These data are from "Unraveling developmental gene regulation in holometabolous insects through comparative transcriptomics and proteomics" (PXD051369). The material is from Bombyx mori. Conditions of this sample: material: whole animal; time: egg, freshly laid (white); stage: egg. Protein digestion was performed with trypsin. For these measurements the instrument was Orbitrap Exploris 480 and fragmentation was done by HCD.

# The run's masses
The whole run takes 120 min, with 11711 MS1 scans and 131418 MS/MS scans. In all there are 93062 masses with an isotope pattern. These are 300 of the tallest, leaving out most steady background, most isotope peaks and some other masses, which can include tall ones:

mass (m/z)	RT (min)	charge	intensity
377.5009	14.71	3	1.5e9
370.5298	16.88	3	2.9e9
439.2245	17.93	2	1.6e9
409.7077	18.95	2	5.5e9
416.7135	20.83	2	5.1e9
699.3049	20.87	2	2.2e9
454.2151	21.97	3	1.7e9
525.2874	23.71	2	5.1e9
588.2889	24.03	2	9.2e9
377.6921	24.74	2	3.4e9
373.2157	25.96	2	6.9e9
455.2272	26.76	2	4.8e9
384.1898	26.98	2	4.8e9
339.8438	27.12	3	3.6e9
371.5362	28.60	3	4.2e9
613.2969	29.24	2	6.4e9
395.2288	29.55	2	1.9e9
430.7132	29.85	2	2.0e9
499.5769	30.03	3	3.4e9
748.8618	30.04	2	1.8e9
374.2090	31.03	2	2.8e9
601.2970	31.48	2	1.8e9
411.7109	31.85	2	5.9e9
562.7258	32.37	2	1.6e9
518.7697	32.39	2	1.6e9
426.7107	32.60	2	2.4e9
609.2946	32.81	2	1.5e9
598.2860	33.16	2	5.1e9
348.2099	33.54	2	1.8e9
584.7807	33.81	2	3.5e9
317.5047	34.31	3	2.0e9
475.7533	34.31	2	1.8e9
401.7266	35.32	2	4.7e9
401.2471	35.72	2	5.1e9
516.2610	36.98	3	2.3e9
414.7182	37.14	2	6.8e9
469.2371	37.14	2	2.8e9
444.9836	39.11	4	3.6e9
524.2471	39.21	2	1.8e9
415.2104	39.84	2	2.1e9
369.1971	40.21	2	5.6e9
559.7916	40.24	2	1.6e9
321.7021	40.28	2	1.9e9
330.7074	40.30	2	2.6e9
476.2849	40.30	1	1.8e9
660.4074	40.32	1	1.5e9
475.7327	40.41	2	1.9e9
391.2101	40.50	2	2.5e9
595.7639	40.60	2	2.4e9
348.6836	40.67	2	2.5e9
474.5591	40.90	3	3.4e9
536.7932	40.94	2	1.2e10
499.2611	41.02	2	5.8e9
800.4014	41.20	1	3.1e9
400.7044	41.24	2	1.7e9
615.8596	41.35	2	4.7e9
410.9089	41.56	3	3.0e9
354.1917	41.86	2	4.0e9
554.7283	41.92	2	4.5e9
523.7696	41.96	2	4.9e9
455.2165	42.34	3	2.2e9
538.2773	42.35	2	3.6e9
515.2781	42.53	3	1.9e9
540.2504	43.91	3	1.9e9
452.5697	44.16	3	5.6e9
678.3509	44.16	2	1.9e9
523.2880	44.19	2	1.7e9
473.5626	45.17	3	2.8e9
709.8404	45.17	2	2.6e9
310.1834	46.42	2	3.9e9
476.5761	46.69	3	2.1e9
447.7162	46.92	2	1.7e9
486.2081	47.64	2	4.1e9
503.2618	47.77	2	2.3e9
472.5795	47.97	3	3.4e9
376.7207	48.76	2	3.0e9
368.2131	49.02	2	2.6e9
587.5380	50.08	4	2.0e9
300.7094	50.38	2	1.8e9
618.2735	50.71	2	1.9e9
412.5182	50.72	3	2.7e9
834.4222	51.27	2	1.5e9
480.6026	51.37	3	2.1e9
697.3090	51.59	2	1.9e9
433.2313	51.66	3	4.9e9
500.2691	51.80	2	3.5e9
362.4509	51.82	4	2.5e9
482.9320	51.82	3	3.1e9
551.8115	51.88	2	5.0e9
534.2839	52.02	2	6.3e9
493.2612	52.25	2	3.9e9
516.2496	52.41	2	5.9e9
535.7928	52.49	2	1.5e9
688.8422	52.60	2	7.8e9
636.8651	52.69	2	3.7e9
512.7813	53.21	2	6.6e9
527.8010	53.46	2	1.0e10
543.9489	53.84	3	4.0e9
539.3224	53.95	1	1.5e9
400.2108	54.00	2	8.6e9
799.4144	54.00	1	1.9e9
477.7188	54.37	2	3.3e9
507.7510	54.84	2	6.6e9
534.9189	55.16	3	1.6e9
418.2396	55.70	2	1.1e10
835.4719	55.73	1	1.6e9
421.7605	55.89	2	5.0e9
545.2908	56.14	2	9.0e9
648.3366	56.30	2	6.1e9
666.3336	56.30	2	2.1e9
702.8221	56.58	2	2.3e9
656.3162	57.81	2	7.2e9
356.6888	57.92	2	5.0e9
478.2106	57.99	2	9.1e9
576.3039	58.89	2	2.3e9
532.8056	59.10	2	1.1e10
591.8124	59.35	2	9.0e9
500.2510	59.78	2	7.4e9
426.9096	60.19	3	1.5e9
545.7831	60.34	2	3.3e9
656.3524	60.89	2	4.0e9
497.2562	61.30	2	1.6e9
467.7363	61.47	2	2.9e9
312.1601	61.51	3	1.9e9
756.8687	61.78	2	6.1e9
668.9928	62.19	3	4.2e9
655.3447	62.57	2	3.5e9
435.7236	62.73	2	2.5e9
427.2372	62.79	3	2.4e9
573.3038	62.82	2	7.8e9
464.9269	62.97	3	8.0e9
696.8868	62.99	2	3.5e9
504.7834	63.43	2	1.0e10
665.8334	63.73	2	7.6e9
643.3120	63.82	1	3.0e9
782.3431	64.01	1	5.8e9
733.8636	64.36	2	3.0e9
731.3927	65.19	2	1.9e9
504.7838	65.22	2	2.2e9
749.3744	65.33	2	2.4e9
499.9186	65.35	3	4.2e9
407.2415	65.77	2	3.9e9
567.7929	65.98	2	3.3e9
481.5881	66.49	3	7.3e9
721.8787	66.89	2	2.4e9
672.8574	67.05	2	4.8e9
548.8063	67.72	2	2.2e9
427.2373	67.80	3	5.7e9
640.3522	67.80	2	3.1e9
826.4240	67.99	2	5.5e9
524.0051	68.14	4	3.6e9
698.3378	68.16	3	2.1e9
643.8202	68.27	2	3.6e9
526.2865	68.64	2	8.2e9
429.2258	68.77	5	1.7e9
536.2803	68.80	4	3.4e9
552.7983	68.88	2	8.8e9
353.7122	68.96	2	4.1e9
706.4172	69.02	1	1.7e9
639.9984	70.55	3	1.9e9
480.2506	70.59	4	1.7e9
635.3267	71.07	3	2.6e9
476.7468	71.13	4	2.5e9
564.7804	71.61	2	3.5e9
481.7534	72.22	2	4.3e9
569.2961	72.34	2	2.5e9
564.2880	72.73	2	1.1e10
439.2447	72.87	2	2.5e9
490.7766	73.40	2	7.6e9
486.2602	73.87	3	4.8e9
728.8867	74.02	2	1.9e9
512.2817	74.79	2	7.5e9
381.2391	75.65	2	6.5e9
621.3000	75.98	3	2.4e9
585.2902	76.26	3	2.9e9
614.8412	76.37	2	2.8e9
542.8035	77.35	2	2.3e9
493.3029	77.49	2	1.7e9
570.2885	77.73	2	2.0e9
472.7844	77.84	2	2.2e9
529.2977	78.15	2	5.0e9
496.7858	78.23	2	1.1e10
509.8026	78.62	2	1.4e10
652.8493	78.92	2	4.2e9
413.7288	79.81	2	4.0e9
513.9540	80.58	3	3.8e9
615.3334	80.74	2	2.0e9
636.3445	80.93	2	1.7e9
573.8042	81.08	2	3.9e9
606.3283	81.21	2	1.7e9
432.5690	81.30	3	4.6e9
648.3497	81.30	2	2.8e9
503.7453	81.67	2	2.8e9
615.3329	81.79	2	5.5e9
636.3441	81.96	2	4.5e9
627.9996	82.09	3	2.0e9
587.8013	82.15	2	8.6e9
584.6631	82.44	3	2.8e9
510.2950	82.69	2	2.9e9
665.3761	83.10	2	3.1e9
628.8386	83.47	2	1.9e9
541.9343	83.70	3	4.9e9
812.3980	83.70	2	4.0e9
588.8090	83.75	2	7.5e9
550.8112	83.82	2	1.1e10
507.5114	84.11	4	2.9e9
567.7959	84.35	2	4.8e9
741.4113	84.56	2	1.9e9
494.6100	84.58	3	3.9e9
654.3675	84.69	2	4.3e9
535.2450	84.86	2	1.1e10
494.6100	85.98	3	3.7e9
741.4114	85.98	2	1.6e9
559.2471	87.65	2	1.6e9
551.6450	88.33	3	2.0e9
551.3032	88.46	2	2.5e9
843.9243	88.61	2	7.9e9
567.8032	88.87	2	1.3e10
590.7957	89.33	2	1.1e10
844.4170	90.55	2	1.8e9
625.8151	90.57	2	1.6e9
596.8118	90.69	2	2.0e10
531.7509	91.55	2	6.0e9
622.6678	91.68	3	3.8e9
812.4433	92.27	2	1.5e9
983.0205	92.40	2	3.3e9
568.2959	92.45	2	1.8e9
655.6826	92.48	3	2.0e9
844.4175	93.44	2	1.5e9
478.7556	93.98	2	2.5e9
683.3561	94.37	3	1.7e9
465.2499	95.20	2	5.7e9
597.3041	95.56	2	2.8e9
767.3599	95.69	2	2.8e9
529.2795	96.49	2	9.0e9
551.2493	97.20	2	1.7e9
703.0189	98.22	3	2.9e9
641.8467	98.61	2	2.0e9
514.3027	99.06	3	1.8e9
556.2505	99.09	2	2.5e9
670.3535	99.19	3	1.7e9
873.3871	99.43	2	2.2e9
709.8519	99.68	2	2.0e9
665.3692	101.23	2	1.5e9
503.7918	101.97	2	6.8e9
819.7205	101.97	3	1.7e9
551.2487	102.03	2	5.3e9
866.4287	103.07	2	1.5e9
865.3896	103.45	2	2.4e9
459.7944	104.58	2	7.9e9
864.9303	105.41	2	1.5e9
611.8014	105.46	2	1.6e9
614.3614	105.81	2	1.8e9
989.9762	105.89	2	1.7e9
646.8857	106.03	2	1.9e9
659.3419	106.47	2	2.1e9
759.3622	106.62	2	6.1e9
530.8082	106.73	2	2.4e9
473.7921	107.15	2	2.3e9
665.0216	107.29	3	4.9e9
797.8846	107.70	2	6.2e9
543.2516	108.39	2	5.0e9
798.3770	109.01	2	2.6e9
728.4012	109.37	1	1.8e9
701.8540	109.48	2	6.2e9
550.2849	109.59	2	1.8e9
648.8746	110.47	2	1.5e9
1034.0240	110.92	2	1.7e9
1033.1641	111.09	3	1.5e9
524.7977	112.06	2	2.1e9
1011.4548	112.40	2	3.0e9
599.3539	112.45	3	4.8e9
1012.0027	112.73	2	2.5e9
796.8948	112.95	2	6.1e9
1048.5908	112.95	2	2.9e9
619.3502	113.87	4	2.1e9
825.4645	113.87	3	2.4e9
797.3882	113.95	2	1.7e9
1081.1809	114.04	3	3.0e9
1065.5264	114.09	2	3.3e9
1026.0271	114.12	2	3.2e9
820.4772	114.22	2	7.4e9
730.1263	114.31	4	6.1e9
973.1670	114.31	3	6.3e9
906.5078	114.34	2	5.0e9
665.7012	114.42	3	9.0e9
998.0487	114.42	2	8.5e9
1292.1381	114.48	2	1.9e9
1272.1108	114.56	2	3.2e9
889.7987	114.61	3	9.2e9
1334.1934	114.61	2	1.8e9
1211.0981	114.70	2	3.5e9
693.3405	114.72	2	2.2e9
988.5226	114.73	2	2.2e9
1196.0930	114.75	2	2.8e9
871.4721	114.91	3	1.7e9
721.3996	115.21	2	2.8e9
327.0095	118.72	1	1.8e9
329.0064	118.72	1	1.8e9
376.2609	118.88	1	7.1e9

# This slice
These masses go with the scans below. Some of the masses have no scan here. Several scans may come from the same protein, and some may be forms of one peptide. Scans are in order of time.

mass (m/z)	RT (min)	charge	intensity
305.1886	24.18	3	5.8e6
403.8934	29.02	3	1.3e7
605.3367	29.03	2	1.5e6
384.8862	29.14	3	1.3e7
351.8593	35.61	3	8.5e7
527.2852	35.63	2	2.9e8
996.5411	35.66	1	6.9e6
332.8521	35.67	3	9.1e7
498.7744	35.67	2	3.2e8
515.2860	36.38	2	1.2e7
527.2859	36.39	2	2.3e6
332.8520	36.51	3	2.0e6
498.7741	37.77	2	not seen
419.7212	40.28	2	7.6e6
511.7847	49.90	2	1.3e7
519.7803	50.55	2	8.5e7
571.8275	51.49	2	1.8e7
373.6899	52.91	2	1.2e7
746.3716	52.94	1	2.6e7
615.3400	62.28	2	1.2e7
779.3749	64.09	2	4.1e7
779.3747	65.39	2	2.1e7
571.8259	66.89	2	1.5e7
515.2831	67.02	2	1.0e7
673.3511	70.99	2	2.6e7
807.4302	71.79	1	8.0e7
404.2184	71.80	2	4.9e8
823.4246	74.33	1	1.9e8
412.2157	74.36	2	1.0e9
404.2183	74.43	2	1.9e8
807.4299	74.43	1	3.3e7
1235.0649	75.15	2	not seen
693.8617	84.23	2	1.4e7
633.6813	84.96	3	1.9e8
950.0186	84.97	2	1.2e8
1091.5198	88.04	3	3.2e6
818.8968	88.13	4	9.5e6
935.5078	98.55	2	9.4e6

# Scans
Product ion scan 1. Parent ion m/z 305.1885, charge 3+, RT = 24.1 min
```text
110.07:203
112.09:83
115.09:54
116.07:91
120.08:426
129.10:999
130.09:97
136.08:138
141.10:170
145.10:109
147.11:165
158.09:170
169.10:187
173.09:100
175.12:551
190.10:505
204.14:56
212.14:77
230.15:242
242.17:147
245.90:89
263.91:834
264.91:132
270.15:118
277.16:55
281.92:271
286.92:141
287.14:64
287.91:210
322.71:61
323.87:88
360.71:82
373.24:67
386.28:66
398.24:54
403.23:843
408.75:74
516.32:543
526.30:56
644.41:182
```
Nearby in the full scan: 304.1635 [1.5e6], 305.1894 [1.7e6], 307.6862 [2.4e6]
Top candidate: PATKIVER - high
Source protein: Vitellogenin (VG, Q27309)
Interpreted peaks: Imm-R-NH3 = 112.09, a2 = 141.10, y1-NH3 = 158.09, b2 = 169.10, y1 = 175.12, b3 = 270.15, y2-NH3 = 287.14, y5^2 = 322.71, y6^2 = 373.24, b4 = 398.24, y3 = 403.23, y7^2 = 408.75, y4 = 516.32, y5 = 644.41

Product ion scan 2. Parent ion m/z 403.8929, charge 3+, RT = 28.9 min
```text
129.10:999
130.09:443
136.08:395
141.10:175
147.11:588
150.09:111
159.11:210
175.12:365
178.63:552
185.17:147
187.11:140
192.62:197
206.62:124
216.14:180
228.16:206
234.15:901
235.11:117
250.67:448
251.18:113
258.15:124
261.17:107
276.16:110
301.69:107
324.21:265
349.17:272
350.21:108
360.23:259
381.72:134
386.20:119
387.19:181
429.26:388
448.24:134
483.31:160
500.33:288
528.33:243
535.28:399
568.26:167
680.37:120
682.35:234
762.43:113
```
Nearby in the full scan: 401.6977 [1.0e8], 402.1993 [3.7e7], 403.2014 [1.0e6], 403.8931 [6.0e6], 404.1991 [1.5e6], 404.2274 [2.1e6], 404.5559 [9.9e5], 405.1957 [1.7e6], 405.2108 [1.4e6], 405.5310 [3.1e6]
Top candidate: RSK(cam)VFSVDSK - medium
Source protein: Vitellogenin (VG, Q27309), if the peptide is right
Interpreted peaks: y1-H2O = 129.10, y1-NH3 = 130.09, y1 = 147.11, b3-NH3^2 = 206.62, y2-H2O = 216.14, y2 = 234.15, y3 = 349.17, b6^2 = 381.72, b3 = 429.26, y4 = 448.24, a4 = 500.33, b4 = 528.33, y5 = 535.28, y6 = 682.35, b6 = 762.43

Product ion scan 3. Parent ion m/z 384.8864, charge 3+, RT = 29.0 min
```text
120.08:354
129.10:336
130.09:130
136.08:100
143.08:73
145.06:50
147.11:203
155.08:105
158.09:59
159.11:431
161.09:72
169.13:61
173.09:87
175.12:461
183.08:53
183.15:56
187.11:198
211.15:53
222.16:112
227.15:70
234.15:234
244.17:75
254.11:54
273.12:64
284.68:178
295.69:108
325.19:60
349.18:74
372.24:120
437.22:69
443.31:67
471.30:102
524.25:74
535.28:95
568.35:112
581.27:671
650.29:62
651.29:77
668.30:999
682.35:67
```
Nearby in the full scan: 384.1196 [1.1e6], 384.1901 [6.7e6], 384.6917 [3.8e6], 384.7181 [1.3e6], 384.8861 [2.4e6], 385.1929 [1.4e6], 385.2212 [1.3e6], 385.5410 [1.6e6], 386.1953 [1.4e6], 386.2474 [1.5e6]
Top candidate: RSKVFSVDSK - high
Source protein: Vitellogenin (VG, Q27309)
Interpreted peaks: Imm-F = 120.08, y1-H2O = 129.10, y1-NH3 = 130.09, y1 = 147.11, b4-H2O^2 = 227.15, y2 = 234.15, y3 = 349.18, b3 = 372.24, y5 = 535.28, y6 = 682.35
Likely interfering peptide: VSGSFDR [z=2] - y1 = 175.12, b2 = 187.11, y3 = 437.22, y4 = 524.25, y5 = 581.27, y6 = 668.30

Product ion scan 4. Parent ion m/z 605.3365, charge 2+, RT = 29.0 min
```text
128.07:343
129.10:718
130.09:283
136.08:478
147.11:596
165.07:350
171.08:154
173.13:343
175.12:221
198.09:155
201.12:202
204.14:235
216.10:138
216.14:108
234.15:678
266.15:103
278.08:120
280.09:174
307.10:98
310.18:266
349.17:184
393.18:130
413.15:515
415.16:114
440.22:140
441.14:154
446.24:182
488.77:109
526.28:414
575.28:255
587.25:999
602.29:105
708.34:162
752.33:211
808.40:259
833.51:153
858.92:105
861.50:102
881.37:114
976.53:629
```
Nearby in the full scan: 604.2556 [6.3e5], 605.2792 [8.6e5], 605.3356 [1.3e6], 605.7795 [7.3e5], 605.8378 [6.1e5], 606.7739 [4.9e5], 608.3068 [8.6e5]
Top candidate: RSK(cam)VFSVDSK - very low
Source protein: Vitellogenin (VG, Q27309), if the peptide is right
Interpreted peaks: y1-H2O = 129.10, y1-NH3 = 130.09, y1 = 147.11, y2-H2O = 216.14, y2 = 234.15, y3 = 349.17, b8^2 = 488.77, b7 = 861.50, b8 = 976.53

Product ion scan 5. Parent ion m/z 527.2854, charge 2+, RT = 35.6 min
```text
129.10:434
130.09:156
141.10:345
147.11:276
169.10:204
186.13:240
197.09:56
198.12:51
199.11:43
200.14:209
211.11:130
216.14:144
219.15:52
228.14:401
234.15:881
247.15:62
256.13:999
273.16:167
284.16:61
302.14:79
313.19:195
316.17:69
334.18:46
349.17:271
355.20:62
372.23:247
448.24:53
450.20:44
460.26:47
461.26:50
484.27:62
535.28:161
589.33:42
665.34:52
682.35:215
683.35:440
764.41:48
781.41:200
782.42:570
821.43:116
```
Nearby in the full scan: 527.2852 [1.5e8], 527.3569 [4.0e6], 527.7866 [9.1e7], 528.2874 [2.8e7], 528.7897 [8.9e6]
Against scan 3, this peptide measures about 99.08 Da lighter. Shared peaks include scan 3's y1, y2, y3, y5 and y6. Shifted by that mass: that scan's b3 to 273.16 (b2 here).
Top candidate: SK(cam)VFSVDSK - low; (cam)-SKVFSVDSK - very low
Source protein: Vitellogenin (VG, Q27309), if the peptide is right
Interpreted peaks, assuming the first: y1-H2O = 129.10, y1-NH3 = 130.09, y1 = 147.11, y2-H2O = 216.14, internal-VF-CO = 219.15, y2 = 234.15, internal-VF = 247.15, b2-NH3 = 256.13, b2 = 273.16, internal-SVD = 302.14, internal-VFS-H2O = 316.17, internal-VFS = 334.18, y3 = 349.17, b3-NH3 = 355.20, b3 = 372.23, y4 = 448.24, y5 = 535.28, y6 = 682.35, y7 = 781.41

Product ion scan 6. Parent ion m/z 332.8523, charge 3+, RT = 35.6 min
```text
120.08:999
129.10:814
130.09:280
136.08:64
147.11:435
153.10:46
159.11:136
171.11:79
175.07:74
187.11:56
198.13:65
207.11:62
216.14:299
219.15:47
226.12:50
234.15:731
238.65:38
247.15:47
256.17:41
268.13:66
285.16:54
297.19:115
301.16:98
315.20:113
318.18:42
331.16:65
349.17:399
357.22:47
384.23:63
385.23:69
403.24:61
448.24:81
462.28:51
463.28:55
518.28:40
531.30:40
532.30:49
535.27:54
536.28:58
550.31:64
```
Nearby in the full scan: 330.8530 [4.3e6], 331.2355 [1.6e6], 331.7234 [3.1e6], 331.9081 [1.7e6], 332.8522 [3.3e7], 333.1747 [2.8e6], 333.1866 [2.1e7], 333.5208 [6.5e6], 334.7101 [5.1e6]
Relative to scan 3, this peptide measures about 156.10 Da lighter. Shared peaks include scan 3's y1, y2, y3 and y5. Moved by the same mass: that scan's b3 to 216.14 (b2 here).
Top candidate: SKVFSVDSK - high
Source protein: Vitellogenin (VG, Q27309)
Interpreted peaks: Imm-F = 120.08, y1-H2O = 129.10, y1-NH3 = 130.09, y1 = 147.11, internal-SV-CO = 159.11, internal-SV = 187.11, b2-H2O = 198.13, b2 = 216.14, internal-VF-CO = 219.15, y2 = 234.15, internal-VF = 247.15, b3-H2O = 297.19, b3 = 315.20, y3-H2O = 331.16, y3 = 349.17, y4 = 448.24, b4 = 462.28, b5-H2O = 531.30, y5 = 535.27

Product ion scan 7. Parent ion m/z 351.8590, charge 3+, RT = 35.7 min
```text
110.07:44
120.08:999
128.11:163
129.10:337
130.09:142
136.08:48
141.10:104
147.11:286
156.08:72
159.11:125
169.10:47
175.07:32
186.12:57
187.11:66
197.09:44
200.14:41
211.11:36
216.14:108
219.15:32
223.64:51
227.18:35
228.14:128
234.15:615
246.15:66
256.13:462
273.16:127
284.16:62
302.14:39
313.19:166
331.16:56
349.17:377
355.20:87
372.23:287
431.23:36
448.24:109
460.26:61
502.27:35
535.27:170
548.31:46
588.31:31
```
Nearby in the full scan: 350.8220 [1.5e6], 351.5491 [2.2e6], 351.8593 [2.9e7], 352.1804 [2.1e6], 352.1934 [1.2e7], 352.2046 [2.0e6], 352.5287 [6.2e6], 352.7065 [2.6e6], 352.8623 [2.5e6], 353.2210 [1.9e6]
Against scan 6, this peptide measures about 57.02 Da heavier. The peaks in common include scan 6's y1, y2, y3, y4 and y5. Shifted by that mass: that scan's b2 to 273.16, b3 to 372.23.
Top candidate: SK(cam)VFSVDSK - low; (cam)-SKVFSVDSK - very low
Source protein: Vitellogenin (VG, Q27309), if the peptide is right
Interpreted peaks, assuming the first: Imm-F = 120.08, y1-H2O = 129.10, y1-NH3 = 130.09, y1 = 147.11, internal-SV-CO = 159.11, internal-SV-H2O = 169.10, internal-SV = 187.11, y2-H2O = 216.14, y2 = 234.15, b2-NH3 = 256.13, b2 = 273.16, internal-SVD = 302.14, y3-H2O = 331.16, y3 = 349.17, b3-NH3 = 355.20, b3 = 372.23, y4 = 448.24, b4-NH3 = 502.27, y5 = 535.27, b5-H2O = 588.31

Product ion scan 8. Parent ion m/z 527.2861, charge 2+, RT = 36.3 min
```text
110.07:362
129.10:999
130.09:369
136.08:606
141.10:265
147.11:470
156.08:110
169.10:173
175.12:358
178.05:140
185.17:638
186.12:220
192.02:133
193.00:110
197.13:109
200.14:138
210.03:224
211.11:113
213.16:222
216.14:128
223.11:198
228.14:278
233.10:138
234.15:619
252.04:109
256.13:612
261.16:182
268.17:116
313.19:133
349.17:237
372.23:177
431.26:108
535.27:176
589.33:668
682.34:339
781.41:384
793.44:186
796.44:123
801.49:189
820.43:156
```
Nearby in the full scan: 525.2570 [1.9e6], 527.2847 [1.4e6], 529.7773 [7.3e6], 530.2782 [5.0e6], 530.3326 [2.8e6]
Compared with scan 6, this peptide measures about 57.02 Da heavier. Recurring here: that scan's y1, y2, y3 and y5. Moved by the same mass: that scan's b3 to 372.23.
Top candidate: SK(cam)VFSVDSK - low; (cam)-SKVFSVDSK - very low
Source protein: Vitellogenin (VG, Q27309), if the peptide is right
Interpreted peaks, assuming the first: y1-H2O = 129.10, y1-NH3 = 130.09, y1 = 147.11, y2-H2O = 216.14, y2 = 234.15, b2-NH3 = 256.13, y3 = 349.17, b3 = 372.23, y5 = 535.27, y6 = 682.34, y7 = 781.41, b7 = 820.43

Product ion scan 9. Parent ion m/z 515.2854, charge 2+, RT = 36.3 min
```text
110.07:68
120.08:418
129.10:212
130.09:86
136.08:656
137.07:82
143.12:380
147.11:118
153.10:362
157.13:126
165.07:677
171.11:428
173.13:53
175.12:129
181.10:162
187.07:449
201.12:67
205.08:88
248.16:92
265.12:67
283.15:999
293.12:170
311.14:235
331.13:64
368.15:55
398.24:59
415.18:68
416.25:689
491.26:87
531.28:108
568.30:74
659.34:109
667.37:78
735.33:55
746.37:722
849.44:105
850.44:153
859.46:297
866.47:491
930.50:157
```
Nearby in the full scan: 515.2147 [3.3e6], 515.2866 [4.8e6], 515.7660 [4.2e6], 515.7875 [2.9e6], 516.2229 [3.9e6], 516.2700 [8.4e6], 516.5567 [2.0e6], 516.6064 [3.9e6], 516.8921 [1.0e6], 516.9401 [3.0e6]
Top candidate: VAISQDPATK - high
Source protein: Vitellogenin (VG, Q27309)
Interpreted peaks: y1-H2O = 129.10, y1-NH3 = 130.09, a2 = 143.12, y1 = 147.11, b2-H2O = 153.10, b2 = 171.11, y2 = 248.16, internal-SQD = 331.13, y4-H2O = 398.24, y4 = 416.25, y5 = 531.28, y6 = 659.34, y7 = 746.37, y8 = 859.46, y9 = 930.50

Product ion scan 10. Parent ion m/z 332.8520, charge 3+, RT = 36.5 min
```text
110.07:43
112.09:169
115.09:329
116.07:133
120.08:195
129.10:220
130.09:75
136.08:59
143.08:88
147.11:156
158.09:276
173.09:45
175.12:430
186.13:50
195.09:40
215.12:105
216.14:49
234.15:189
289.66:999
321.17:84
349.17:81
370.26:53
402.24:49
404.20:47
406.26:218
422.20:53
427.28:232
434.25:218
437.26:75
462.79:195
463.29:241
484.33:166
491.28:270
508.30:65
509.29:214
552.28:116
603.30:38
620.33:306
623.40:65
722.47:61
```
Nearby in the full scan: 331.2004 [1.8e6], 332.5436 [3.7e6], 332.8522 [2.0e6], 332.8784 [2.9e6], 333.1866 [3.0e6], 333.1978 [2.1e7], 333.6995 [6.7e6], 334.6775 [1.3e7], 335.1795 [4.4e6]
Same precursor as scan 6. Shared peaks include scan 6's b2, y1, y2 and y3.
Top candidate: SKVFSVDSK - fairly high
Source protein: Vitellogenin (VG, Q27309)
Interpreted peaks: Imm-F = 120.08, y1-H2O = 129.10, y1-NH3 = 130.09, y1 = 147.11, b2 = 216.14, y2 = 234.15, y3 = 349.17

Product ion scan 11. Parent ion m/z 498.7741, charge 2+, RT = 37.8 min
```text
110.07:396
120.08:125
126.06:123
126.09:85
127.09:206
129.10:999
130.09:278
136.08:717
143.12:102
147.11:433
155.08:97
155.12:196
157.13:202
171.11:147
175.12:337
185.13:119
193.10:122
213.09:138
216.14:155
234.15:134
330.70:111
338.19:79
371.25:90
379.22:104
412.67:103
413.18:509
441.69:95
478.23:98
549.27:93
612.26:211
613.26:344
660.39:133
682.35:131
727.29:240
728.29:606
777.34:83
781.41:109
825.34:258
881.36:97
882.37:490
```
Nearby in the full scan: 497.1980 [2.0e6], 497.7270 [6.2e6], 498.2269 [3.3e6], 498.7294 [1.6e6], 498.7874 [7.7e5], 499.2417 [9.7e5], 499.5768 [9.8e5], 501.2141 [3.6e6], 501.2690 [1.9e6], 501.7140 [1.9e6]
Same neutral mass as scan 10, in a different charge state. The peaks in common include that scan's b2, y1 and y2.
Top candidate: SKVFSVDSK - high
Source protein: Vitellogenin (VG, Q27309)
Interpreted peaks: Imm-F = 120.08, y1-H2O = 129.10, y1-NH3 = 130.09, y1 = 147.11, b2 = 216.14, y2 = 234.15, y6 = 682.35, y7 = 781.41

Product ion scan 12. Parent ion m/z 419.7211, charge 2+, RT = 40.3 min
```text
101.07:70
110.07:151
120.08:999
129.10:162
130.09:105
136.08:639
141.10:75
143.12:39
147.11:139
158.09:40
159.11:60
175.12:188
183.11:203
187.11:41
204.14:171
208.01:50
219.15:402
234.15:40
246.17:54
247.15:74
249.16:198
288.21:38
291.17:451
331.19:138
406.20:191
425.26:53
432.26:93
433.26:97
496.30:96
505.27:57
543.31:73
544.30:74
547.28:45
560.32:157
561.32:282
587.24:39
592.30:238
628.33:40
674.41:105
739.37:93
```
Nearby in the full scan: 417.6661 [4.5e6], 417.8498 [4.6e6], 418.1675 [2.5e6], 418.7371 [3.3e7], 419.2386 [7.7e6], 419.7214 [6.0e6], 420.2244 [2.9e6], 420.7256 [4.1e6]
Top candidate: VFSVD(cam)SK - low; VFSVDSK(cam) - very low
Source protein: Vitellogenin (VG, Q27309), if the peptide is right
Interpreted peaks, assuming the first: Imm-F = 120.08, y1-H2O = 129.10, y1-NH3 = 130.09, y1 = 147.11, a2 = 219.15, y2 = 234.15, b2 = 247.15, y3 = 406.20, y4 = 505.27, y5 = 592.30, y6 = 739.37

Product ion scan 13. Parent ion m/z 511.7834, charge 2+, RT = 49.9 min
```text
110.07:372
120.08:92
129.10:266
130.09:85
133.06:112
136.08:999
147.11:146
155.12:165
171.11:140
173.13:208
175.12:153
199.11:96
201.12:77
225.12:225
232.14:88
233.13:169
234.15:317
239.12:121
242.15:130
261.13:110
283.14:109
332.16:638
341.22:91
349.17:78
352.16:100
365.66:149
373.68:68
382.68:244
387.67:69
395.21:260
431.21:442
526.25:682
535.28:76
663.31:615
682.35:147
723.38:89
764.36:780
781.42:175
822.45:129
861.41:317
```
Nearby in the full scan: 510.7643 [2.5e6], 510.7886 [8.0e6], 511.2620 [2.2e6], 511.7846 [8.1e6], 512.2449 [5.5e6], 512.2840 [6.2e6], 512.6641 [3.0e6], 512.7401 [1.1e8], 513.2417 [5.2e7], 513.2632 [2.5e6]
Against scan 6, the neutral mass is about 26.02 Da heavier. Recurring here: that scan's y1, y2, y3 and y5. Moved by the same mass: scan 6's b2 to 242.15, b3 to 341.22.
Top candidate: (+26)-SKVFSVDSK - low
Source protein: Vitellogenin (VG, Q27309), if the peptide is right
Interpreted peaks: Imm-F = 120.08, y1-H2O = 129.10, y1-NH3 = 130.09, y1 = 147.11, b2-NH3 = 225.12, y2 = 234.15, b2 = 242.15, b3 = 341.22, y3 = 349.17, y5 = 535.28, y6 = 682.35, y7 = 781.42

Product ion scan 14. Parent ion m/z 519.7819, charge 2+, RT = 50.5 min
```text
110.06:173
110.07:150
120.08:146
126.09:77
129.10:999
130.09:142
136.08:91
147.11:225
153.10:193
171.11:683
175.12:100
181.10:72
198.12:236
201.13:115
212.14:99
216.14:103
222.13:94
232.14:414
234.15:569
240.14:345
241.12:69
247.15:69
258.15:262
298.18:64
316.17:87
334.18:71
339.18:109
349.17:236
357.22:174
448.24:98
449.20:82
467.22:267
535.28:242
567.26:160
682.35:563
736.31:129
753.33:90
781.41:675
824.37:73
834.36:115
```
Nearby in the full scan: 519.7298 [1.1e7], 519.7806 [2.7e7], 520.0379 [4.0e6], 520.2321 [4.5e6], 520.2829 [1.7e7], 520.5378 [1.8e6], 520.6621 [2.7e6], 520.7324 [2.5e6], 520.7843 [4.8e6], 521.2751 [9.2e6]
Compared with scan 6, the neutral mass is about 42.01 Da heavier. The peaks in common include scan 6's y1, y2, y3, y4 and y5. Moved by the same mass: scan 6's b2 to 258.15, b3 to 357.22.
Top candidate: (ac)-SKVFSVDSK - medium; SK(ac)VFSVDSK - very low
Source protein: Vitellogenin (VG, Q27309)
Interpreted peaks, assuming the first: Imm-F = 120.08, y1-H2O = 129.10, y1-NH3 = 130.09, y1 = 147.11, y2-H2O = 216.14, y2 = 234.15, b2-H2O = 240.14, b2-NH3 = 241.12, internal-VF = 247.15, b2 = 258.15, internal-VFS-H2O = 316.17, internal-VFS = 334.18, y3 = 349.17, b3 = 357.22, y4 = 448.24, internal-FSVD = 449.20, y5 = 535.28, y6 = 682.35, y7 = 781.41

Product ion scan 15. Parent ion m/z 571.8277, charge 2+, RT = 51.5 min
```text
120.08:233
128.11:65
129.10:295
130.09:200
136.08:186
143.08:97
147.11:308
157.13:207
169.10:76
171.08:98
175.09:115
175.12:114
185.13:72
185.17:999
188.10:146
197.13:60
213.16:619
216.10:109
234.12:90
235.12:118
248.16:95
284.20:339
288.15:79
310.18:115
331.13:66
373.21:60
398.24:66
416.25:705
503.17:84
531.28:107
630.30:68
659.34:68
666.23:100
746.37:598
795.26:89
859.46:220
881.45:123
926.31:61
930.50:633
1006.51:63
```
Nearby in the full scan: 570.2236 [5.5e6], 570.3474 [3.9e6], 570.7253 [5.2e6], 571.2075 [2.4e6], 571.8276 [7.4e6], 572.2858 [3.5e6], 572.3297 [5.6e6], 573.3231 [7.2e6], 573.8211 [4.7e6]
Relative to scan 9, this peptide measures about 113.08 Da heavier. Shared peaks include scan 9's y1, y2, y4, y5, y6, y7, y8 and y9. Shifted by that mass: scan 9's b2 to 284.20 (b3 here).
Top candidate: LVAISQDPATK - high
Source protein: Vitellogenin (VG, Q27309)
Interpreted peaks: y1-H2O = 129.10, y1-NH3 = 130.09, y1 = 147.11, internal-AI-CO = 157.13, internal-PA = 169.10, internal-AI = 185.13, a2 = 185.17, internal-SQ-CO = 188.10, b2 = 213.16, internal-SQ = 216.10, y2 = 248.16, b3 = 284.20, internal-SQD = 331.13, y4-H2O = 398.24, y4 = 416.25, y5 = 531.28, y6 = 659.34, y7 = 746.37, y8 = 859.46, y9 = 930.50

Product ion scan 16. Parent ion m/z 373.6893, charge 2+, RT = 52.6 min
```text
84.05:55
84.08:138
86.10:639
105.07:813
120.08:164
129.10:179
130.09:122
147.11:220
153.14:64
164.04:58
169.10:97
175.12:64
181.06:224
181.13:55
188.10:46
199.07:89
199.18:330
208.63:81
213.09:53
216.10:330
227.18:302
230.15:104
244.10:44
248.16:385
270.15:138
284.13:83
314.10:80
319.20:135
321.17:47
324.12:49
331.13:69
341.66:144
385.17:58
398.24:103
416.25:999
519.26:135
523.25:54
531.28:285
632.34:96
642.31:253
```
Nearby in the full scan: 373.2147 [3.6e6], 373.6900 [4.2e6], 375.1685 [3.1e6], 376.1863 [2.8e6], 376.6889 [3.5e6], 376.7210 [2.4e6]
Relative to scan 9, this peptide measures about 283.19 Da lighter. Recurring here: scan 9's y1, y2, y4 and y5.
Top candidate: SQDPATK - high
Source protein: Vitellogenin (VG, Q27309)
Interpreted peaks: Imm-Q-NH3 = 84.05, Imm-K-NH3 = 84.08, y1-H2O = 129.10, y1-NH3 = 130.09, y1 = 147.11, internal-PA = 169.10, a2 = 188.10, b2-NH3 = 199.07, y4^2 = 208.63, internal-DP = 213.09, b2 = 216.10, y2-H2O = 230.15, internal-QD = 244.10, y2 = 248.16, internal-PAT = 270.15, internal-DPA = 284.13, b3-NH3 = 314.10, y3 = 319.20, y6-H2O^2 = 321.17, b3 = 331.13, internal-DPAT = 385.17, y4-H2O = 398.24, y4 = 416.25, y5 = 531.28, y6-NH3 = 642.31

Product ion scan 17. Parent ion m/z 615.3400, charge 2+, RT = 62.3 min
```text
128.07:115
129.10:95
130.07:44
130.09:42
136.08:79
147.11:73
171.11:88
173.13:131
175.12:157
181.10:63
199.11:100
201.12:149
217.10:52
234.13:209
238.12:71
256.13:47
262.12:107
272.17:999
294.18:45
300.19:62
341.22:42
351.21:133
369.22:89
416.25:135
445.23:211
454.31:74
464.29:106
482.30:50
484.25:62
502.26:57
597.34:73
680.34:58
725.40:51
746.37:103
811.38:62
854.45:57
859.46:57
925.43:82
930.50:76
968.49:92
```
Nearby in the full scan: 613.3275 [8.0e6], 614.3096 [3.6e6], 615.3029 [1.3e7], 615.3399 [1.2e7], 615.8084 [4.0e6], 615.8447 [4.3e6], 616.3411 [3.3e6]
Relative to scan 15, this peptide measures about 87.02 Da heavier. Recurring here: scan 15's y1, y4, y7, y8 and y9. Shifted by that mass: that scan's b2 to 300.19 (b3 here).
Top candidate: SLVAISQDPATK - fairly high
Source protein: Vitellogenin (VG, Q27309)
Interpreted peaks: y1-H2O = 129.10, y1-NH3 = 130.09, y1 = 147.11, a2 = 173.13, b2 = 201.12, b3 = 300.19, y4 = 416.25, y7 = 746.37, y8 = 859.46, y9 = 930.50

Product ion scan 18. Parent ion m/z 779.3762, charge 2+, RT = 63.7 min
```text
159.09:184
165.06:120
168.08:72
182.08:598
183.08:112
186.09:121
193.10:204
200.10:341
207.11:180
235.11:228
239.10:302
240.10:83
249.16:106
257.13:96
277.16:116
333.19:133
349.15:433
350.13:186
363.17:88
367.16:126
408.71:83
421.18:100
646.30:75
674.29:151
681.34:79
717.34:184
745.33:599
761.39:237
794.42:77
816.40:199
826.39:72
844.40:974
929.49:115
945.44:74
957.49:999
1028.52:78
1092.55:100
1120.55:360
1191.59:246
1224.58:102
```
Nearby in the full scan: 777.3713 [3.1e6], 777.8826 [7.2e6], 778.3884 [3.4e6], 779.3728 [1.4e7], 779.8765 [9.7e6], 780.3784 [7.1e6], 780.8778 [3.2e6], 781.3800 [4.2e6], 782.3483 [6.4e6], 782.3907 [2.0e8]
Top candidate: YGQSTHAVIYAQGY - high
Source protein: Vitellogenin (VG, Q27309)
Interpreted peaks: y1 = 182.08, internal-GQ = 186.09, a2 = 193.10, internal-AQ = 200.10, internal-YA-CO = 207.11, internal-YA = 235.11, y2 = 239.10, internal-IY-CO = 249.16, internal-AQG = 257.13, internal-IY = 277.16, b3 = 349.15, internal-YAQ = 363.17, y3 = 367.16, y4-NH3 = 421.18, a6 = 646.30, b6 = 674.29, a7 = 717.34, b7 = 745.33, a8 = 816.40, b8-H2O = 826.39, b8 = 844.40, a9 = 929.49, b9 = 957.49, a10 = 1092.55, b10 = 1120.55, b11 = 1191.59

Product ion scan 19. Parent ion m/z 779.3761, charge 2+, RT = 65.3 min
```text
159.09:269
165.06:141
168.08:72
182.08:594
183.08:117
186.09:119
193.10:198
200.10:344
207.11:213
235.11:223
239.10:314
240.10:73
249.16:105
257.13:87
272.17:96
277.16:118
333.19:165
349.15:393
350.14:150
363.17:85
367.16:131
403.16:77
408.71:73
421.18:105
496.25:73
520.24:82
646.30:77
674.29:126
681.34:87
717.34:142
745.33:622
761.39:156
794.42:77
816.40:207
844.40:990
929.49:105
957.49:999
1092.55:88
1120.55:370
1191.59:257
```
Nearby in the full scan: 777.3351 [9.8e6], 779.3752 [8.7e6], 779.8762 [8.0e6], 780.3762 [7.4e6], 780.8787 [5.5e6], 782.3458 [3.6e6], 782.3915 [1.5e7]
Same precursor as scan 18, but 2 min later. The peaks in common include scan 18's b7, b8, b9, b10, b11, y1, y2 and y3.
Top candidate: YGQSTHAVIYAQGY - high
Source protein: Vitellogenin (VG, Q27309)
Interpreted peaks: y1 = 182.08, internal-GQ = 186.09, a2 = 193.10, internal-AQ = 200.10, internal-YA-CO = 207.11, internal-YA = 235.11, y2 = 239.10, internal-IY-CO = 249.16, internal-AQG = 257.13, internal-IY = 277.16, b3 = 349.15, y3-NH3 = 350.14, internal-YAQ = 363.17, y3 = 367.16, y4-NH3 = 421.18, a6 = 646.30, b6 = 674.29, a7 = 717.34, b7 = 745.33, a8 = 816.40, b8 = 844.40, a9 = 929.49, b9 = 957.49, a10 = 1092.55, b10 = 1120.55, b11 = 1191.59

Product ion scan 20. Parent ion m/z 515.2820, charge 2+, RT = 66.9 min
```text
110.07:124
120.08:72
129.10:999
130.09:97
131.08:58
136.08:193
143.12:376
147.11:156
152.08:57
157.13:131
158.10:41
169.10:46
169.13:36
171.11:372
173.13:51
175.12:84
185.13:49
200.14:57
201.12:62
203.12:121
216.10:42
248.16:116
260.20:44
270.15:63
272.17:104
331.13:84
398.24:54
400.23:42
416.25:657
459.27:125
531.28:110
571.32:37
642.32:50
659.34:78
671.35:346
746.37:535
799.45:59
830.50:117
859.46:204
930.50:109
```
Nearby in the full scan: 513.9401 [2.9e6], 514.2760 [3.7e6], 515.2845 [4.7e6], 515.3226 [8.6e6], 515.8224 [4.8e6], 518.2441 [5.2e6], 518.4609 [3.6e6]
Same precursor as scan 9, but 31 min later. Shared peaks include that scan's y1, y2, y4, y5, y6, y7, y8 and y9.
Top candidate: VAISQDPATK - fairly high
Source protein: Vitellogenin (VG, Q27309)
Interpreted peaks: y1-H2O = 129.10, y1-NH3 = 130.09, a2 = 143.12, y1 = 147.11, internal-AI-CO = 157.13, internal-PA = 169.10, b2 = 171.11, internal-IS-CO = 173.13, internal-AI = 185.13, internal-IS = 201.12, internal-SQ = 216.10, y2 = 248.16, internal-PAT = 270.15, internal-SQD = 331.13, y4-H2O = 398.24, y4 = 416.25, y5 = 531.28, y6-NH3 = 642.32, y6 = 659.34, y7 = 746.37, y8 = 859.46, y9 = 930.50

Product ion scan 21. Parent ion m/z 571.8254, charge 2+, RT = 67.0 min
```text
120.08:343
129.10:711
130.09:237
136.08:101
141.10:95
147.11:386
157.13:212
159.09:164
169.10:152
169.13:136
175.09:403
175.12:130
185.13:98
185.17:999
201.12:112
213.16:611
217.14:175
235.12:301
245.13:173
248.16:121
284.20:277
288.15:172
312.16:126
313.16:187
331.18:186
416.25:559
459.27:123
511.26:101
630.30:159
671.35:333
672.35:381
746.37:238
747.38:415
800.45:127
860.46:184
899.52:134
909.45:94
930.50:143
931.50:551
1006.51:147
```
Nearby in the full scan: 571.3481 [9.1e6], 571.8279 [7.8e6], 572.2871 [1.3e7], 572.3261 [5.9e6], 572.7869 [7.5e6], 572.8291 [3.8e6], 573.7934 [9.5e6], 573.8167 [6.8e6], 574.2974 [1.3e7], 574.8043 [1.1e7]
The same precursor as scan 15, but 15 min later. Shared peaks include that scan's b2, b3, y1, y2, y4, y7 and y9.
Top candidate: LVAISQDPATK - high
Source protein: Vitellogenin (VG, Q27309)
Interpreted peaks: y1-H2O = 129.10, y1-NH3 = 130.09, y1 = 147.11, a2 = 185.17, b2 = 213.16, y2 = 248.16, b3 = 284.20, y4 = 416.25, y7 = 746.37, y9 = 930.50

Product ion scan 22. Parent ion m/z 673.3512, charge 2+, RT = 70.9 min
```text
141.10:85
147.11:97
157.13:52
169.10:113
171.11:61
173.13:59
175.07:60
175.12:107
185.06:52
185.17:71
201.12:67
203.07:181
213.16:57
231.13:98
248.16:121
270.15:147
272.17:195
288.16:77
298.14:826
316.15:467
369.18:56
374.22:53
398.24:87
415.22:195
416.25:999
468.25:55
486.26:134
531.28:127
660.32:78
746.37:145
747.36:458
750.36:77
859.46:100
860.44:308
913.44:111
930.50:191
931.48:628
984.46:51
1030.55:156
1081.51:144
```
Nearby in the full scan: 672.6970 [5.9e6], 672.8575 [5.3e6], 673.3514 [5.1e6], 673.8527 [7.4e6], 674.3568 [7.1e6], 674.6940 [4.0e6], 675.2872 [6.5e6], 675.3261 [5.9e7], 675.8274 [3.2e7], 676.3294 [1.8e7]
Compared with scan 15, the neutral mass is about 203.05 Da heavier. Recurring here: that scan's y1, y2, y4 and y5.
Top candidate: DSLVAISQ(deam)DPATK - high
Source protein: Vitellogenin (VG, Q27309)
Interpreted peaks: internal-PA-CO = 141.10, y1 = 147.11, internal-PA = 169.10, internal-VA = 171.11, internal-SL-CO = 173.13, a2 = 175.07, b2-H2O = 185.06, internal-LV-CO = 185.17, internal-SL = 201.12, b2 = 203.07, internal-LV = 213.16, y2 = 248.16, internal-PAT = 270.15, a3 = 288.16, b3-H2O = 298.14, b3 = 316.15, y4-H2O = 398.24, b4 = 415.22, y4 = 416.25, b5-H2O = 468.25, b5 = 486.26, y5 = 531.28, y6 = 660.32, y7 = 747.36, y8 = 860.44, y9 = 931.48, y10 = 1030.55, b11-NH3 = 1081.51

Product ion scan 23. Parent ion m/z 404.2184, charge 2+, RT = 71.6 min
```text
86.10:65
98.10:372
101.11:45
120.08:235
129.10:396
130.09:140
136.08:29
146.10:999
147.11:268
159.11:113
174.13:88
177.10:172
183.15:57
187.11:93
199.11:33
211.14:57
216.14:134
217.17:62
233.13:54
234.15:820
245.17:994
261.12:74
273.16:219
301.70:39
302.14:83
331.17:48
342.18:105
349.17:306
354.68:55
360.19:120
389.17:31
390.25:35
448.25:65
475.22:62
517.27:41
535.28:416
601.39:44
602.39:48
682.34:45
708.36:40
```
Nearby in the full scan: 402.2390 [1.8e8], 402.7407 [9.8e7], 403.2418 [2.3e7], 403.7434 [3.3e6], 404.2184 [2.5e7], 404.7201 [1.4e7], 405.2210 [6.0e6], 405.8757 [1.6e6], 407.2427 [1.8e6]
Against scan 11, the neutral mass is about 189.11 Da lighter. The peaks in common include that scan's y1, y2 and y6.
Top candidate: (+26)-VFSVDSK - fairly high
Source protein: Vitellogenin (VG, Q27309)
Interpreted peaks: a1 = 98.10, Imm-K = 101.11, Imm-F = 120.08, y1-H2O = 129.10, y1-NH3 = 130.09, y1 = 147.11, internal-SV-CO = 159.11, internal-SV = 187.11, y2-H2O = 216.14, y2 = 234.15, a2 = 245.17, b2 = 273.16, internal-SVD = 302.14, y3-H2O = 331.17, b3-H2O = 342.18, y3 = 349.17, b3 = 360.19, internal-SVDS = 389.17, y4 = 448.25, y5-H2O = 517.27, y5 = 535.28, y6 = 682.34

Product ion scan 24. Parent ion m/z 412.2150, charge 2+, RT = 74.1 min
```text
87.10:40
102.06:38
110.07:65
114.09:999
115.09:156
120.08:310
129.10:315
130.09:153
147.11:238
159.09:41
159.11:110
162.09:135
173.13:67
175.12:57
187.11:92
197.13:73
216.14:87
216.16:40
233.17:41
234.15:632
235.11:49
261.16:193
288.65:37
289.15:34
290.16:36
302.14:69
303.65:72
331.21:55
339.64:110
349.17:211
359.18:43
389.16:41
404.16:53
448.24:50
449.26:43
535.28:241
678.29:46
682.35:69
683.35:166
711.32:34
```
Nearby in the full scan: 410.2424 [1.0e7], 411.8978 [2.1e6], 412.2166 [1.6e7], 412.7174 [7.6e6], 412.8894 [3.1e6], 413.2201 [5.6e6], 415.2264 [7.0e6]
Against scan 23, this peptide measures about 15.99 Da heavier. The peaks in common include that scan's y1, y2, y3, y4, y5 and y6. Shifted by that mass: that scan's b2 to 289.15.
Top candidate: (ac)-VFSVDSK - fairly high
Source protein: Vitellogenin (VG, Q27309)
Interpreted peaks: a1 = 114.09, Imm-F = 120.08, y1-H2O = 129.10, y1-NH3 = 130.09, y1 = 147.11, internal-SV-CO = 159.11, internal-SV = 187.11, y2-H2O = 216.14, y2 = 234.15, internal-FS = 235.11, a2 = 261.16, b2 = 289.15, internal-SVD = 302.14, y3 = 349.17, y4 = 448.24, y5 = 535.28, y6 = 682.35

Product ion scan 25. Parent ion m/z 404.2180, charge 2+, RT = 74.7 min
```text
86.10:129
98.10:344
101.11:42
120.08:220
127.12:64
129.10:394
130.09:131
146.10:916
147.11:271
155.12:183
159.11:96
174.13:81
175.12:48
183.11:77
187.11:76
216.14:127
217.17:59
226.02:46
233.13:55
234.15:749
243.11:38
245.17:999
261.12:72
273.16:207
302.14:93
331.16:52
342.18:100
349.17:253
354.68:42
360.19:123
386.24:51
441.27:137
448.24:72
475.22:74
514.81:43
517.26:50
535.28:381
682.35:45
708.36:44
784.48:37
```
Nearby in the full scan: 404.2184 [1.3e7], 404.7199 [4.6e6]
The same precursor as scan 23, but 3 min later. Recurring here: that scan's b2, b3, y1, y2, y3, y4, y5 and y6.
Top candidate: (+26)-VFSVDSK - fairly high
Source protein: Vitellogenin (VG, Q27309)
Interpreted peaks: a1 = 98.10, Imm-K = 101.11, Imm-F = 120.08, y1-H2O = 129.10, y1-NH3 = 130.09, y1 = 147.11, internal-SV-CO = 159.11, internal-SV = 187.11, y2-H2O = 216.14, y2 = 234.15, a2 = 245.17, b2 = 273.16, internal-SVD = 302.14, y3-H2O = 331.16, b3-H2O = 342.18, y3 = 349.17, b3 = 360.19, y4 = 448.24, y5-H2O = 517.26, y5 = 535.28, y6 = 682.35

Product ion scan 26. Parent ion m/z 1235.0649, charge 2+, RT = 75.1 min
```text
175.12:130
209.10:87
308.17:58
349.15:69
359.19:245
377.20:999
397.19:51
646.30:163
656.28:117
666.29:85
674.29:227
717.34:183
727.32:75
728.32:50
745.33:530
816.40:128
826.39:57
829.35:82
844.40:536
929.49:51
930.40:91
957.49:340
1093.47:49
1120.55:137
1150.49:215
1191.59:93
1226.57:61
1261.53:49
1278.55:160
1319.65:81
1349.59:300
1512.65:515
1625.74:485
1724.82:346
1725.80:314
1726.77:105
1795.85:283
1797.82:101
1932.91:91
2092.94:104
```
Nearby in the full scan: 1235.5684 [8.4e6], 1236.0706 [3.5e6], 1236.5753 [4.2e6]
Against scan 18, the neutral mass is about 911.38 Da heavier. Shared peaks include scan 18's b3, b6, b7, b8, b9, b10 and b11. Moved by the same mass: that scan's y1 to 1093.47 (y8 here), y2 to 1150.49 (y9 here), y3 to 1278.55 (y10 here).
Top candidate: YGQSTHAVIYAQGYTYSSDW(ox)R - fairly high
Source protein: Vitellogenin (VG, Q27309)
Interpreted peaks: y1 = 175.12, internal-HA = 209.10, internal-HAV = 308.17, b3 = 349.15, y2-H2O = 359.19, y2 = 377.20, internal-STHA = 397.19, a6 = 646.30, b6-H2O = 656.28, y5 = 666.29, b6 = 674.29, a7 = 717.34, b7-H2O = 727.32, b7 = 745.33, a8 = 816.40, b8-H2O = 826.39, y6 = 829.35, b8 = 844.40, a9 = 929.49, y7 = 930.40, b9 = 957.49, y8 = 1093.47, b10 = 1120.55, y9 = 1150.49, b11 = 1191.59, parent-NH3^2 = 1226.57, y10-NH3 = 1261.53, y10 = 1278.55, b12 = 1319.65, y11 = 1349.59, y12 = 1512.65, y13 = 1625.74, y14 = 1724.82, y15 = 1795.85, y16 = 1932.91, b19 = 2092.94

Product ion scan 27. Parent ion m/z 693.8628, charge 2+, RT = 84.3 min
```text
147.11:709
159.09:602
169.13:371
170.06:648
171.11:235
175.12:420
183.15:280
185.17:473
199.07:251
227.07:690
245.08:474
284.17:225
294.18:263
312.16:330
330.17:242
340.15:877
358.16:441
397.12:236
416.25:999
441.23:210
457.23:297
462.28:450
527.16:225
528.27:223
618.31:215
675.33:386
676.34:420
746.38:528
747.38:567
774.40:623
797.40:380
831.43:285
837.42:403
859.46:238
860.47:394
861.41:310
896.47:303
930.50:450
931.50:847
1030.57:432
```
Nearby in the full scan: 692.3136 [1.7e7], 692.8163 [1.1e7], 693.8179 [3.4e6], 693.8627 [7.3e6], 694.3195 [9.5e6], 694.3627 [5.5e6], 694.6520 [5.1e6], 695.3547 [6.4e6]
Against scan 17, the neutral mass is about 157.05 Da heavier. Shared peaks include that scan's y1, y4, y7, y8 and y9. Moved by the same mass: scan 17's b2 to 358.16 (b3 here), b3 to 457.23 (b4 here).
Top candidate: (ac)-DSLVAISQDPATK - fairly high
Source protein: Vitellogenin (VG, Q27309)
Interpreted peaks: y1 = 147.11, b2-H2O = 227.07, b2 = 245.08, y6^2 = 330.17, b3-H2O = 340.15, b3 = 358.16, y4 = 416.25, b4 = 457.23, b5 = 528.27, y7 = 746.38, y8 = 859.46, y9 = 930.50

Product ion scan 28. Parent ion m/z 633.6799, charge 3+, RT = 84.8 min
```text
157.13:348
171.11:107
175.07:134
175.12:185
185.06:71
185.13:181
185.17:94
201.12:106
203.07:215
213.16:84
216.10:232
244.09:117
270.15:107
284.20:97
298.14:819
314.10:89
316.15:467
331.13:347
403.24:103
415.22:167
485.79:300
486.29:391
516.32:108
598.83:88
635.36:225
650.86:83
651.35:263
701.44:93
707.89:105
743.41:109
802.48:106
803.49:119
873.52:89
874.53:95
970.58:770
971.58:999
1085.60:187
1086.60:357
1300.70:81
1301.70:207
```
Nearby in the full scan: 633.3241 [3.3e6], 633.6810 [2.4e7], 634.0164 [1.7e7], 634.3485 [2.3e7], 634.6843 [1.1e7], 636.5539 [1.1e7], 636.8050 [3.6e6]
Compared with scan 22, the neutral mass is about 553.33 Da heavier. Recurring here: scan 22's b2, b3 and b4. Moved by the same mass: that scan's y7 to 1300.70 (y11 here).
Top candidate: DSLVAISQDPATK(cam)IVER - medium
Source protein: Vitellogenin (VG, Q27309), if the peptide is right
Interpreted peaks: internal-AI-CO = 157.13, internal-VA = 171.11, a2 = 175.07, y1 = 175.12, b2-H2O = 185.06, internal-AI = 185.13, internal-LV-CO = 185.17, internal-SL = 201.12, b2 = 203.07, internal-LV = 213.16, internal-SQ = 216.10, internal-QD = 244.09, internal-PAT = 270.15, internal-LVA = 284.20, b3-H2O = 298.14, b3 = 316.15, internal-SQD = 331.13, y3 = 403.24, b4 = 415.22, y8^2 = 485.79, y10-NH3^2 = 598.83, y11^2 = 650.86, y5 = 701.44, y6 = 802.48, y7 = 873.52, y7 13C = 874.53, y8 = 970.58, y9 = 1085.60, y11 = 1300.70

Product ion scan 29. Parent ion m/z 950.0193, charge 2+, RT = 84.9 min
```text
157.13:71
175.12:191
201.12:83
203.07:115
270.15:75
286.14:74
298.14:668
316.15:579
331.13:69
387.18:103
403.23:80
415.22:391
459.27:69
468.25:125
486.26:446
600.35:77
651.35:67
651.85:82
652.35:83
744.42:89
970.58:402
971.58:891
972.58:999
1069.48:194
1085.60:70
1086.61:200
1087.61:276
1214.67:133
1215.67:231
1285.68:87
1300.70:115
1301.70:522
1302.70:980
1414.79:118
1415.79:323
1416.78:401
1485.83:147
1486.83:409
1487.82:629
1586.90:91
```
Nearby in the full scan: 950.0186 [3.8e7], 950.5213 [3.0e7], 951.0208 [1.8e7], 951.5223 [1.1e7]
Compared with scan 22, the neutral mass is about 553.34 Da heavier. Shared peaks include that scan's b2, b3, b4 and b5. Shifted by that mass: that scan's y7 to 1300.70 (y11 here).
Top candidate: DSLVAISQDPATK(cam)IVER - medium
Source protein: Vitellogenin (VG, Q27309), if the peptide is right
Interpreted peaks: y1 = 175.12, b2 = 203.07, internal-PAT = 270.15, b3-H2O = 298.14, b3 = 316.15, internal-SQD = 331.13, y3 = 403.23, b4 = 415.22, b5-H2O = 468.25, b5 = 486.26, y8 = 970.58, y9 = 1085.60, y11 = 1300.70

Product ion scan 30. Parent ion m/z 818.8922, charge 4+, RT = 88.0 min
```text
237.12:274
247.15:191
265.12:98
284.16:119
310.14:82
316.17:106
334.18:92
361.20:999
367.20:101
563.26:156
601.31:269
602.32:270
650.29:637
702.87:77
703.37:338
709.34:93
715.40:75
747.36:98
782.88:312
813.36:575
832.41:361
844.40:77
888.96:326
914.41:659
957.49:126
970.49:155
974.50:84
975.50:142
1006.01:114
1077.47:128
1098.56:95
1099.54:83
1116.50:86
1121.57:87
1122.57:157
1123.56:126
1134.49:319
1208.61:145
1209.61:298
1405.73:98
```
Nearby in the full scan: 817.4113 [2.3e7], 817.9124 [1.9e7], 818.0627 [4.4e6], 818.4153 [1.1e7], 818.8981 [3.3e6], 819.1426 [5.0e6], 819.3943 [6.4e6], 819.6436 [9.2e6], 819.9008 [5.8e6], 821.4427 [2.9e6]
Top candidate: VFSVDSK(cam)YGQSTHAVIYAQGYTYSSDWR - very low; VFSVDSKYGQSTH(cam)AVIYAQGYTYSSDWR - very low; VFSVD(cam)SKYGQSTHAVIYAQGYTYSSDWR - very low
Source protein: Vitellogenin (VG, Q27309), if the peptide is right
Interpreted peaks, assuming the first: internal-YT-CO = 237.12, b2 = 247.15, internal-YT = 265.12, b3-H2O = 316.17, b3 = 334.18, y2 = 361.20, y4 = 563.26, y5 = 650.29, b13^2 = 747.36, b14^2 = 782.88, y6 = 813.36, b15^2 = 832.41, b16^2 = 888.96, y7 = 914.41, b17^2 = 970.49, b18^2 = 1006.01, y8 = 1077.47, y9 = 1134.49

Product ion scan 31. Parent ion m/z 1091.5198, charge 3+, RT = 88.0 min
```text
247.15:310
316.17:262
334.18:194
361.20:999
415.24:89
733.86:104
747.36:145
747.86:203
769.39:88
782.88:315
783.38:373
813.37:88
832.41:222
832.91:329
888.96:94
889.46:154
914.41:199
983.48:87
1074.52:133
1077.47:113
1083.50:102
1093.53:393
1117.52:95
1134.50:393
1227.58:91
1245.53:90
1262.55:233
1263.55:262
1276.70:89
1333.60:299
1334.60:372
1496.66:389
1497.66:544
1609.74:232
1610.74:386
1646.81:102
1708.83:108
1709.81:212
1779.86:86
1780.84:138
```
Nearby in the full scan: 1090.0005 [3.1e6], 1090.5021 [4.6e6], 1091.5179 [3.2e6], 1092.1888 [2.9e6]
Top candidate: VFSVDSK(cam)YGQSTHAVIYAQGYTYSSDWR - low; VFSVDSKYGQSTH(cam)AVIYAQGYTYSSDWR - very low; VFSVD(cam)SKYGQSTHAVIYAQGYTYSSDWR - very low
Source protein: Vitellogenin (VG, Q27309), if the peptide is right
Interpreted peaks, assuming the first: b2 = 247.15, b3-H2O = 316.17, b3 = 334.18, y2 = 361.20, b4-H2O = 415.24, b13^2 = 747.36, b13^2 13C = 747.86, b14^2 = 782.88, b14^2 13C = 783.38, y6 = 813.37, b15^2 = 832.41, b15^2 13C = 832.91, b16^2 = 888.96, b16^2 13C = 889.46, y7 = 914.41, b8 = 983.48, y8 = 1077.47, y9 = 1134.50, y10-NH3 = 1245.53, y10 = 1262.55, y10 13C = 1263.55, y11 = 1333.60, y11 13C = 1334.60, y12 = 1496.66, y12 13C = 1497.66, y13 = 1609.74, y13 13C = 1610.74, b15-NH3 = 1646.81, y15 = 1779.86

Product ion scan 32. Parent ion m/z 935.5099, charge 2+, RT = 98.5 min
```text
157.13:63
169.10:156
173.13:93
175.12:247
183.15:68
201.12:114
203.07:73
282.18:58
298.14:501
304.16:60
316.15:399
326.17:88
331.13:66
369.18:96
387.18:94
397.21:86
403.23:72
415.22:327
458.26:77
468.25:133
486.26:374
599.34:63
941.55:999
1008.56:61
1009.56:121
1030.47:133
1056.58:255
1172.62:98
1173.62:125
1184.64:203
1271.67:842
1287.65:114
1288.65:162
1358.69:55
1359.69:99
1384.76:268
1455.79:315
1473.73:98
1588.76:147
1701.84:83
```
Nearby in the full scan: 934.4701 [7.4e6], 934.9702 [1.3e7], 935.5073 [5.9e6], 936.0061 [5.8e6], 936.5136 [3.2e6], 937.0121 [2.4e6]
Compared with scan 22, this peptide measures about 524.32 Da heavier. The peaks in common include scan 22's b2, b3, b4 and b5. Shifted by that mass: scan 22's y6 to 1184.64 (y10 here), y7 to 1271.67 (y11 here), y8 to 1384.76 (y12 here), y9 to 1455.79 (y13 here).
Top candidate: DSLVAISQDPATK(fo)IVER - fairly high
Source protein: Vitellogenin (VG, Q27309)
Interpreted peaks: internal-PA = 169.10, internal-SL-CO = 173.13, y1 = 175.12, internal-SL = 201.12, b2 = 203.07, b3-H2O = 298.14, y2 = 304.16, b3 = 316.15, internal-SQD = 331.13, b4-H2O = 397.21, y3 = 403.23, b4 = 415.22, a5 = 458.26, b5-H2O = 468.25, b5 = 486.26, b6 = 599.34, y8 = 941.55, y9 = 1056.58, y10 = 1184.64, y11 = 1271.67, y12 = 1384.76, y13 = 1455.79

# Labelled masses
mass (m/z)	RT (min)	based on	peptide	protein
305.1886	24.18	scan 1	PATKIVER	VG
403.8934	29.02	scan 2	RSK(cam)VFSVDSK (uncertain)	VG, if the peptide is right
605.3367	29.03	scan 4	RSK(cam)VFSVDSK (only a guess)	VG, if the peptide is right
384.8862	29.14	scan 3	RSKVFSVDSK	VG
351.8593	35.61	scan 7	SK(cam)VFSVDSK (uncertain)	VG, if the peptide is right
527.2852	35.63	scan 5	SK(cam)VFSVDSK (uncertain)	VG, if the peptide is right
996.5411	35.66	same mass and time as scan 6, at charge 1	SKVFSVDSK	VG
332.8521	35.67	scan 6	SKVFSVDSK	VG
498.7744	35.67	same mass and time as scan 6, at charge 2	SKVFSVDSK	VG
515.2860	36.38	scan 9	VAISQDPATK	VG
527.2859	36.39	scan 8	SK(cam)VFSVDSK (uncertain)	VG, if the peptide is right
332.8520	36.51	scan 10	SKVFSVDSK	VG
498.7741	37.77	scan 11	SKVFSVDSK	VG
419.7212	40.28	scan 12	VFSVD(cam)SK (only a guess)	VG, if the peptide is right
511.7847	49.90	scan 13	(+26)-SKVFSVDSK (uncertain)	VG, if the peptide is right
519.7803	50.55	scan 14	(ac)-SKVFSVDSK (site uncertain)	VG
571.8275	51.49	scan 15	LVAISQDPATK	VG
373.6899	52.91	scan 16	SQDPATK	VG
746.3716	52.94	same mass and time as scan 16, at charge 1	SQDPATK	VG
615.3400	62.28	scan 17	SLVAISQDPATK	VG
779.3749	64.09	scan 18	YGQSTHAVIYAQGY	VG
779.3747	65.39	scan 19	YGQSTHAVIYAQGY	VG
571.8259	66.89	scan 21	LVAISQDPATK	VG
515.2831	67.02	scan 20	VAISQDPATK	VG
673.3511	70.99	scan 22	DSLVAISQ(deam)DPATK	VG
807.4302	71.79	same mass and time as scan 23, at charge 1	(+26)-VFSVDSK	VG
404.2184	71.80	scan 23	(+26)-VFSVDSK	VG
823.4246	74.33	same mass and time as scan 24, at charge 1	(ac)-VFSVDSK	VG
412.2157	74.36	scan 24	(ac)-VFSVDSK	VG
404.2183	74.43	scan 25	(+26)-VFSVDSK	VG
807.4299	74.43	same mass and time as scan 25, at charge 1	(+26)-VFSVDSK	VG
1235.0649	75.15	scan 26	YGQSTHAVIYAQGYTYSSDW(ox)R	VG
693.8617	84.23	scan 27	(ac)-DSLVAISQDPATK	VG
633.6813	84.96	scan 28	DSLVAISQDPATK(cam)IVER (uncertain)	VG, if the peptide is right
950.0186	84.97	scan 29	DSLVAISQDPATK(cam)IVER (uncertain)	VG, if the peptide is right
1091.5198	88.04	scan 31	VFSVDSK(cam)YGQSTHAVIYAQGYTYSSDWR (only a guess)	VG, if the peptide is right
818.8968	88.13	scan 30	VFSVDSK(cam)YGQSTHAVIYAQGYTYSSDWR (only a guess)	VG, if the peptide is right
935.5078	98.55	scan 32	DSLVAISQDPATK(fo)IVER	VG

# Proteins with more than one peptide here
- Scans 1, 3, 6, 9, 10, 11, 14, 15, 16, 17, 18, 19, 20, 21, 22, 23, 24, 25, 26, 27 and 32: 12 peptides of Vitellogenin (VG, Q27309). These scans cover residues 1059-1106 of its 1782 residues. Scans 2, 4, 5, 7, 8, 12, 13, 28, 29, 30 and 31 may belong here too.